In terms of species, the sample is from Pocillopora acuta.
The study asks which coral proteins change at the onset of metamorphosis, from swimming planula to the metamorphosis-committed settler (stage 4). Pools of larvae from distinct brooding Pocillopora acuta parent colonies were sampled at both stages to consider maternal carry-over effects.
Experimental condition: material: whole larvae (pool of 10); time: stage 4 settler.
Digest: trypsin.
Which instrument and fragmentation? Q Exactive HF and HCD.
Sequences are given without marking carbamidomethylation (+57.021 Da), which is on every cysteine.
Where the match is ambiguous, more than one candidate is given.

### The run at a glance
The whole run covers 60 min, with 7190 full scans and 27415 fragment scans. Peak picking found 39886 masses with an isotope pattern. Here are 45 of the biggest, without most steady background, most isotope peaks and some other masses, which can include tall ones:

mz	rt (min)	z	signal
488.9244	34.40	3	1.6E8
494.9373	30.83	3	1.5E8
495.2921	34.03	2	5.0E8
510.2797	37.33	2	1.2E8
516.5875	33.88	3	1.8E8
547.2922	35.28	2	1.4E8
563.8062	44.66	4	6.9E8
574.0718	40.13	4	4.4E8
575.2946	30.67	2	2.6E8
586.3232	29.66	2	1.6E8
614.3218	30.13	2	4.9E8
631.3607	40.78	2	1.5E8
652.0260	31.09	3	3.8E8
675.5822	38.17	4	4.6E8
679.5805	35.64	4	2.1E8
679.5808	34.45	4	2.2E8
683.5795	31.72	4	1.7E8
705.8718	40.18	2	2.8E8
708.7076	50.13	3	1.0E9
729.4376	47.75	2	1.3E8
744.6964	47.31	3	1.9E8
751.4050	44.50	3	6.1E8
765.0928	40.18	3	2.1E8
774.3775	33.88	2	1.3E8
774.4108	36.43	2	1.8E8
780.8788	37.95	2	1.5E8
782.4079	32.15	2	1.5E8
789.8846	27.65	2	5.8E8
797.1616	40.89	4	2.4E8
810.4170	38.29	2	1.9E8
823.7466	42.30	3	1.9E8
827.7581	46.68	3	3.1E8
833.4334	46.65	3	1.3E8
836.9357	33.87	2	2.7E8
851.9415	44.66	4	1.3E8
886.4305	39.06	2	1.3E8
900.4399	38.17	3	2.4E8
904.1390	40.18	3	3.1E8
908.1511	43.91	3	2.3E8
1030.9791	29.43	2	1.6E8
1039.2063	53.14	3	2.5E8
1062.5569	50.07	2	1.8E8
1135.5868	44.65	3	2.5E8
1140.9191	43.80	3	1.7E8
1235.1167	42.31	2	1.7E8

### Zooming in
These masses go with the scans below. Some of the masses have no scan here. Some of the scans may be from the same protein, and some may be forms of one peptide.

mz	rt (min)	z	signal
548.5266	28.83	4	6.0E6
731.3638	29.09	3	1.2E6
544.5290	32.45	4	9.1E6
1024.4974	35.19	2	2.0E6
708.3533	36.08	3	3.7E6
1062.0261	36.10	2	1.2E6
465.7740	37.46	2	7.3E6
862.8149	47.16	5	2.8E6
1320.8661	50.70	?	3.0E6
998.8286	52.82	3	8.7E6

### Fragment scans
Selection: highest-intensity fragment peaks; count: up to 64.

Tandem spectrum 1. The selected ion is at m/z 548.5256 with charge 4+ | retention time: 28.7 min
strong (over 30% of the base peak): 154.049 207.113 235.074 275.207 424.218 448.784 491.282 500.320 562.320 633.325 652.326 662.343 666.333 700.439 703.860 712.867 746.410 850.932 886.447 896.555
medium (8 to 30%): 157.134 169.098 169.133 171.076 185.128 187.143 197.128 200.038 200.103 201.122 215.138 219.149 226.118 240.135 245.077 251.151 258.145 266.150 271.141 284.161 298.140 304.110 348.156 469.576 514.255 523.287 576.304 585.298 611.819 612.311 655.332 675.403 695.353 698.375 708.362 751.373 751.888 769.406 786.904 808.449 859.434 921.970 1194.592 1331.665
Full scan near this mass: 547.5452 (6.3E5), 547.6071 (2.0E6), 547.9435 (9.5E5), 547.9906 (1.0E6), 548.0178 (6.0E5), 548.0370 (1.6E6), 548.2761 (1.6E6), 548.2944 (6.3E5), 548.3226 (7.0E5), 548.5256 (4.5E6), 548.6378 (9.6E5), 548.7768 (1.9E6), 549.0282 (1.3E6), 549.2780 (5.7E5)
ID: SM(ox)IAAGAAAVHFEDQLASEKK with an M+1 precursor (99%)
Source protein: isocitrate lyase (PMEA_00025214, A0AAU9XKU0, Pocillopora meandrina)
Ion assignments: 171.076 is b2-CH4SO | 200.103 is internal-AAG | 235.074 is b2 | 271.141 is internal-AAGA | 275.207 is y2 | 284.161 is b3-CH4SO | 348.156 is b3 | 491.282 is y4 | 562.320 is y5 | 666.333 is y11++ | 675.403 is y6 | 786.904 is y14++ | 850.932 is y16++ | 859.434 is b10 | 886.447 is y17++ | 921.970 is y18++ | 1194.592 is y10 | 1331.665 is y11

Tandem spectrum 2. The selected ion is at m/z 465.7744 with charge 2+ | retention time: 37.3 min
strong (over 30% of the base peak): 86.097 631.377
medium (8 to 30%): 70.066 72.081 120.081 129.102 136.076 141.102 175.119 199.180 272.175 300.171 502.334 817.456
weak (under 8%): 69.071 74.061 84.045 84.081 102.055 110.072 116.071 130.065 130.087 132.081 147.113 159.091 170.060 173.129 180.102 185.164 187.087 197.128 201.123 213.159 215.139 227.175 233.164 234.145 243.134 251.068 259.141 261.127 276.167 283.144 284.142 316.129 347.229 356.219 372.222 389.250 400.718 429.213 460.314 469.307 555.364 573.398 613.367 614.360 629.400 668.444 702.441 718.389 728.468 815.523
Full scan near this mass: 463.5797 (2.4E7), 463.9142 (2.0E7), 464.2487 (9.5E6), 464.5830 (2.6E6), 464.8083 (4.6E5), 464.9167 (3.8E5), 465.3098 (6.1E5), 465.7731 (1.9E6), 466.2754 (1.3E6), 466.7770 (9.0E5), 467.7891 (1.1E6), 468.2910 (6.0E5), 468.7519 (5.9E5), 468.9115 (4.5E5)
ID: LWELLTR (99%)
Source protein: isocitrate lyase (PMEA_00025214, A0AAU9XKU0, Pocillopora meandrina)
Ion assignments: 74.061 is immonium T | 84.045 is immonium E-H2O | 86.097 is immonium L/I | 102.055 is immonium E | 159.091 is immonium W | 175.119 is y1 | 197.128 is internal-LT-H2O | 199.180 is internal-LL-CO | 215.139 is internal-LT | 227.175 is internal-LL | 243.134 is internal-EL | 259.141 is y2-NH3 | 272.175 is a2 | 276.167 is y2 | 300.171 is b2 | 316.129 is internal-WE | 356.219 is internal-ELL | 372.222 is y3-NH3 | 389.250 is y3 | 400.718 is y6-NH3++ | 429.213 is b3 | 502.334 is y4 | 613.367 is y5-H2O | 631.377 is y5 | 817.456 is y6

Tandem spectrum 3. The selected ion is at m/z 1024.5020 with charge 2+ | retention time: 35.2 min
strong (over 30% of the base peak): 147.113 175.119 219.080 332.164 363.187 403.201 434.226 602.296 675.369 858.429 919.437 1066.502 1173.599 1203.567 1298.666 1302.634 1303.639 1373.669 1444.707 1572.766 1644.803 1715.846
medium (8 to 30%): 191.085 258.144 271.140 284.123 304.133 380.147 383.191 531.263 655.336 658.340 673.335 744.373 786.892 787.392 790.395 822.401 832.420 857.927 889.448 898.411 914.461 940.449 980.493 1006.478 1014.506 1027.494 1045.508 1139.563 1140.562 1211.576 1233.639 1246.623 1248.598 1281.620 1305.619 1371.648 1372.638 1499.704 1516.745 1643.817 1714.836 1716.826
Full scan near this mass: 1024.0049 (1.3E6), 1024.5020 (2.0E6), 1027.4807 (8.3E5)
ID: SMIAAGAAAVHFEDQLASEK with an M+2 precursor (99%)
Source protein: isocitrate lyase (PMEA_00025214, A0AAU9XKU0, Pocillopora meandrina)
Ion assignments: 147.113 is y1 | 191.085 is a2 | 219.080 is b2 | 258.144 is y2-H2O | 271.140 is internal-AAGA | 332.164 is b3 | 363.187 is y3 | 403.201 is b4 | 434.226 is y4 | 531.263 is b6 | 602.296 is b7 | 658.340 is y6-NH3 | 673.335 is b8 | 675.369 is y6 | 744.373 is b9 | 786.892 is y15++ | 787.392 is y15++ iso1 | 790.395 is y7 | 822.401 is y16++ | 857.927 is y17++ | 858.429 is y17++ iso1 | 914.461 is y18++ | 919.437 is y8 | 980.493 is b11 | 1014.506 is precursor-H2O++ | 1066.502 is y9 | 1203.567 is y10 | 1302.634 is y11 | 1303.639 is y11 iso1 | 1371.648 is b14 | 1373.669 is y12 | 1444.707 is y13 | 1499.704 is b15 | 1572.766 is y15 | 1643.817 is y16 | 1714.836 is y17 | 1715.846 is y17 iso1

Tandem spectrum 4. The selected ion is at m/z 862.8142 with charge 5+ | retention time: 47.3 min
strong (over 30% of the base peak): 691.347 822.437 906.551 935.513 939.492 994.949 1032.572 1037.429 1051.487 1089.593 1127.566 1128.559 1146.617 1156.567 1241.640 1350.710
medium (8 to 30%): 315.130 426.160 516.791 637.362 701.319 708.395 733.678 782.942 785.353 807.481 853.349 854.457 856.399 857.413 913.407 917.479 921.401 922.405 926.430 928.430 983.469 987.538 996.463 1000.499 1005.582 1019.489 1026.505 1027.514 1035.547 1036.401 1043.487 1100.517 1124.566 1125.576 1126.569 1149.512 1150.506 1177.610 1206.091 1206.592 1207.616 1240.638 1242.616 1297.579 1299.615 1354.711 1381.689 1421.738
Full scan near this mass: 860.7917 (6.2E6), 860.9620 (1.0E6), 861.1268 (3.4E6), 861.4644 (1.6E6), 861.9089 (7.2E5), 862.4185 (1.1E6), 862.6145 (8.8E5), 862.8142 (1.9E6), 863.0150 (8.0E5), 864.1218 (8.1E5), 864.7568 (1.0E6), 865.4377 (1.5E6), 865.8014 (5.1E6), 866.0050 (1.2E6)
ID: ADQIAHM(ox)EGTDKHIDYFLPIVADCEAGFGGPLNAFELTK with an M+3 precursor (85%)
Source protein: isocitrate lyase (PMEA_00025214, A0AAU9XKU0, Pocillopora meandrina)
Ion assignments: 315.130 is b3 | 516.791 is y9++ | 637.362 is y5 | 701.319 is b18+++ | 708.395 is y6 | 733.678 is b19+++ | 822.437 is y7 | 921.401 is b16++ | 935.513 is y8 | 994.949 is b17++ | 1032.572 is y9 | 1051.487 is b18++ | 1089.593 is y10 | 1146.617 is y11 | 1156.567 is b20++ | 1206.091 is b21++ | 1206.592 is b21++ iso1 | 1350.710 is y13 | 1421.738 is y14

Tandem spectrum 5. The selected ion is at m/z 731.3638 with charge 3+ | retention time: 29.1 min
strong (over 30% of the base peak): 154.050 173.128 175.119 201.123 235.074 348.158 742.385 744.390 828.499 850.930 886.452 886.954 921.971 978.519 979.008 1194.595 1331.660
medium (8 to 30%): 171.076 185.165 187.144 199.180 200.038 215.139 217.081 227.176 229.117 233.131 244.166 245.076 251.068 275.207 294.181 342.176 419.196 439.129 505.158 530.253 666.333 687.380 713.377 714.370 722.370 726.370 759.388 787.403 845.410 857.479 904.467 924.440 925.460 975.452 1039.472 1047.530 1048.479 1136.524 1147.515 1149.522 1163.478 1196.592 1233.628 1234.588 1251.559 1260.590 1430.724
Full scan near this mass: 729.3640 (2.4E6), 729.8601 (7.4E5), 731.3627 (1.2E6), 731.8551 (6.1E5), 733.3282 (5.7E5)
ID: SM(ox)IAAGAAAVHFEDQLASEKK with an M+2 precursor (90%)
Source protein: isocitrate lyase (PMEA_00025214, A0AAU9XKU0, Pocillopora meandrina)
Ion assignments: 171.076 is b2-CH4SO | 235.074 is b2 | 275.207 is y2 | 348.158 is b3 | 419.196 is b4 | 666.333 is y11++ | 742.385 is y13-H2O++ | 850.930 is y16++ | 886.452 is y17++ | 886.954 is y17++ iso1 | 921.971 is y18++ | 978.519 is y19++ | 1047.530 is y9 | 1194.595 is y10 | 1331.660 is y11 | 1430.724 is y12

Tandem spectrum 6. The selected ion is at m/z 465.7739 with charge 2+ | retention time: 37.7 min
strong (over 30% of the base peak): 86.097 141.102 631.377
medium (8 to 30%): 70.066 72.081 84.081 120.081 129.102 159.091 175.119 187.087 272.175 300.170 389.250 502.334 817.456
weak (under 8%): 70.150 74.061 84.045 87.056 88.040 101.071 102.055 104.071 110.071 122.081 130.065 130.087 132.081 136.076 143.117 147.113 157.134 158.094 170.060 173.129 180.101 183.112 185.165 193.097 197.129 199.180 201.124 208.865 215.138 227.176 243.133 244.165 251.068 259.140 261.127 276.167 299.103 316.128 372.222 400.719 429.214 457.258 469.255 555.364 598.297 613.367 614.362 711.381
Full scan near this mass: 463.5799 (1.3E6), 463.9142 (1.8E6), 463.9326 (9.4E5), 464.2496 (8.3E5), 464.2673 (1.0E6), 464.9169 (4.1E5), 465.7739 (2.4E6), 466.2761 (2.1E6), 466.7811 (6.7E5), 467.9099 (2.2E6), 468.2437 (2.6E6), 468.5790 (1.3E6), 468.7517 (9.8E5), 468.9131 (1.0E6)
The same precursor as scan 2 and at about the same time. The peaks in common include that scan's b2, b3, y1, y2, y3, y4, y5 and y6.
ID: LWELLTR (99%)
Source protein: isocitrate lyase (PMEA_00025214, A0AAU9XKU0, Pocillopora meandrina)
Ion assignments: 74.061 is immonium T | 84.045 is immonium E-H2O | 86.097 is immonium L/I | 102.055 is immonium E | 158.094 is y1-NH3 | 159.091 is immonium W | 175.119 is y1 | 197.129 is internal-LT-H2O | 199.180 is internal-LL-CO | 215.138 is internal-LT | 227.176 is internal-LL | 243.133 is internal-EL | 259.140 is y2-NH3 | 272.175 is a2 | 276.167 is y2 | 300.170 is b2 | 316.128 is internal-WE | 372.222 is y3-NH3 | 389.250 is y3 | 400.719 is y6-NH3++ | 429.214 is b3 | 457.258 is precursor-NH3++ | 502.334 is y4 | 613.367 is y5-H2O | 631.377 is y5 | 817.456 is y6

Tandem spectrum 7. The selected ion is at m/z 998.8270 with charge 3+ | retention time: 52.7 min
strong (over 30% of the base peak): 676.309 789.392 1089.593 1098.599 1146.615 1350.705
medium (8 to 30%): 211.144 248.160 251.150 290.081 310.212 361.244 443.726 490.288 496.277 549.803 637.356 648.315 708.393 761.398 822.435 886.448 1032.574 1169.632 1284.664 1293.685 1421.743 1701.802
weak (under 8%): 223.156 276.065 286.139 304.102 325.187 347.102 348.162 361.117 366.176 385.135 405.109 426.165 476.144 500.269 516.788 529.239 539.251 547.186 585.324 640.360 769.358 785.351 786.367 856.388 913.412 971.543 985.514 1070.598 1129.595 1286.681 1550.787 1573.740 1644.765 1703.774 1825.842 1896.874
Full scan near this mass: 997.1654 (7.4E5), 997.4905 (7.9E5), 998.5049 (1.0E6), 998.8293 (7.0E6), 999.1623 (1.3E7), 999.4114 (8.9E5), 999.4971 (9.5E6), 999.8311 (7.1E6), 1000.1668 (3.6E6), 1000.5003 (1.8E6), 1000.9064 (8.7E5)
ID: HIDYFLPIVADCEAGFGGPLNAFELTK (99%)
Source protein: isocitrate lyase (PMEA_00025214, A0AAU9XKU0, Pocillopora meandrina)
Ion assignments: 211.144 is internal-LP | 223.156 is a2 | 248.160 is y2 | 251.150 is b2 | 276.065 is internal-DC | 286.139 is internal-VAD | 290.081 is internal-CE | 310.212 is internal-PIV | 325.187 is internal-PLN | 347.102 is internal-ADC | 361.117 is internal-CEA | 361.244 is y3 | 366.176 is b3 | 405.109 is internal-DCE | 426.165 is internal-DYF | 443.726 is b7++ | 476.144 is internal-ADCE | 490.288 is y4 | 496.277 is internal-PIVAD | 500.269 is b8++ | 516.788 is y9++ | 529.239 is b4 | 539.251 is internal-IDYF | 549.803 is b9++ | 585.324 is b10++ | 637.356 is y5 | 648.315 is a5 | 676.309 is b5 | 708.393 is y6 | 761.398 is a6 | 789.392 is b6 | 822.435 is y7 | 886.448 is b7 | 1032.574 is y9 | 1070.598 is a9 | 1089.593 is y10 | 1098.599 is b9 | 1129.595 is y11-NH3 | 1146.615 is y11 | 1169.632 is b10 | 1284.664 is b11 | 1293.685 is y12 | 1350.705 is y13 | 1421.743 is y14 | 1550.787 is y15 | 1573.740 is b13 | 1644.765 is b14 | 1701.802 is b15 | 1825.842 is y17 | 1896.874 is y18

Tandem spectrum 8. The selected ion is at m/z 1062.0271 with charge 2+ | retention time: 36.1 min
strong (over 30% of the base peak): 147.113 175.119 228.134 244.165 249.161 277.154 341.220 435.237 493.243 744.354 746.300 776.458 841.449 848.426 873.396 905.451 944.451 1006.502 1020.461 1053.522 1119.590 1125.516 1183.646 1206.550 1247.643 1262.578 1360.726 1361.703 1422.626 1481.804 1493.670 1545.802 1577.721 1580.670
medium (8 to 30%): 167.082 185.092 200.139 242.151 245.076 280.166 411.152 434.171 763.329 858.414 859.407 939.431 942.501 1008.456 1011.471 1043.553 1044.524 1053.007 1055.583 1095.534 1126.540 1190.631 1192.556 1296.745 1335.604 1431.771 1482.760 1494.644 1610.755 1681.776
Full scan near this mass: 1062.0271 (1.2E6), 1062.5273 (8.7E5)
ID: GGNSYVNALGALTGGQAVQM(ox)AK (99%)
Source protein: isocitrate lyase (PMEA_00025214, A0AAU9XKU0, Pocillopora meandrina)
Ion assignments: 147.113 is y1 | 200.139 is y2-H2O | 242.151 is internal-ALG | 493.243 is y4 | 746.300 is b8-NH3 | 763.329 is b8 | 841.449 is y9-CH4SO | 848.426 is y8 | 858.414 is b9-H2O | 859.407 is b9-NH3 | 905.451 is y9 | 942.501 is y10-CH4SO | 1006.502 is y10 | 1053.522 is precursor-NH3++ | 1055.583 is y11-CH4SO | 1119.590 is y11 | 1183.646 is y13-CH4SO | 1190.631 is y12 | 1247.643 is y13 | 1360.726 is y14 | 1431.771 is y15 | 1481.804 is y16-CH4SO | 1545.802 is y16

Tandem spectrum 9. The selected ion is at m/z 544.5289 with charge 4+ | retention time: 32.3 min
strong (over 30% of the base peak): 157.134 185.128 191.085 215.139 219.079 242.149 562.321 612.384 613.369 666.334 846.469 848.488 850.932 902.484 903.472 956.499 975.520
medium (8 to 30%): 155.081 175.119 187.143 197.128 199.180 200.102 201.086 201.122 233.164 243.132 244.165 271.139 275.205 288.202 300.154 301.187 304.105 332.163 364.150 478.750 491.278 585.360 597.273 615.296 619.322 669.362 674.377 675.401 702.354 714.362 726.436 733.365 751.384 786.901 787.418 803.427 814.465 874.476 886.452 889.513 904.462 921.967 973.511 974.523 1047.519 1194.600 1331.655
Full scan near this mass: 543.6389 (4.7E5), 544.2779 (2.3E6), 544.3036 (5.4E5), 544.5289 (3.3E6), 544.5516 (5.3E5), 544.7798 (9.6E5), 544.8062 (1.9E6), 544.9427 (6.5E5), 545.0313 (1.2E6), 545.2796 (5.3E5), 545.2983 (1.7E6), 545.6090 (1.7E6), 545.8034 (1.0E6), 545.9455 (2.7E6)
ID: SMIAAGAAAVHFEDQLASEKK with an M+1 precursor (99%)
Source protein: isocitrate lyase (PMEA_00025214, A0AAU9XKU0, Pocillopora meandrina)
Ion assignments: 191.085 is a2 | 200.102 is internal-AAG | 219.079 is b2 | 242.149 is internal-AAV | 271.139 is internal-AAGA | 275.205 is y2 | 332.163 is b3 | 491.278 is y4 | 562.321 is y5 | 666.334 is y11++ | 675.401 is y6 | 751.384 is y13++ | 786.901 is y14++ | 850.932 is y16++ | 886.452 is y17++ | 921.967 is y18++ | 1047.519 is y9 | 1194.600 is y10 | 1331.655 is y11

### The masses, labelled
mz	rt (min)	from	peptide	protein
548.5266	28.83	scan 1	SM(ox)IAAGAAAVHFEDQLASEKK with an M+1 precursor	isocitrate lyase (A0AAU9XKU0)
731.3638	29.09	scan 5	SM(ox)IAAGAAAVHFEDQLASEKK with an M+2 precursor	isocitrate lyase (A0AAU9XKU0)
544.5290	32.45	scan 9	SMIAAGAAAVHFEDQLASEKK with an M+1 precursor	isocitrate lyase (A0AAU9XKU0)
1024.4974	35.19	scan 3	SMIAAGAAAVHFEDQLASEK with an M+2 precursor	isocitrate lyase (A0AAU9XKU0)
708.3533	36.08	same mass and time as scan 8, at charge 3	GGNSYVNALGALTGGQAVQM(ox)AK	isocitrate lyase (A0AAU9XKU0)
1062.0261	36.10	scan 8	GGNSYVNALGALTGGQAVQM(ox)AK	isocitrate lyase (A0AAU9XKU0)
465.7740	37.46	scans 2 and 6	LWELLTR	isocitrate lyase (A0AAU9XKU0)
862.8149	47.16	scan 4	ADQIAHM(ox)EGTDKHIDYFLPIVADCEAGFGGPLNAFELTK with an M+3 precursor	isocitrate lyase (A0AAU9XKU0)
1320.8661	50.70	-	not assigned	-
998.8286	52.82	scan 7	HIDYFLPIVADCEAGFGGPLNAFELTK	isocitrate lyase (A0AAU9XKU0)

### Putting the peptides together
- Scans 1, 2, 3, 4, 5, 6, 7, 8 and 9: 6 peptides of isocitrate lyase (PMEA_00025214, A0AAU9XKU0, Pocillopora meandrina). These scans cover residues 41-69 and 118-177 of its 426 residues.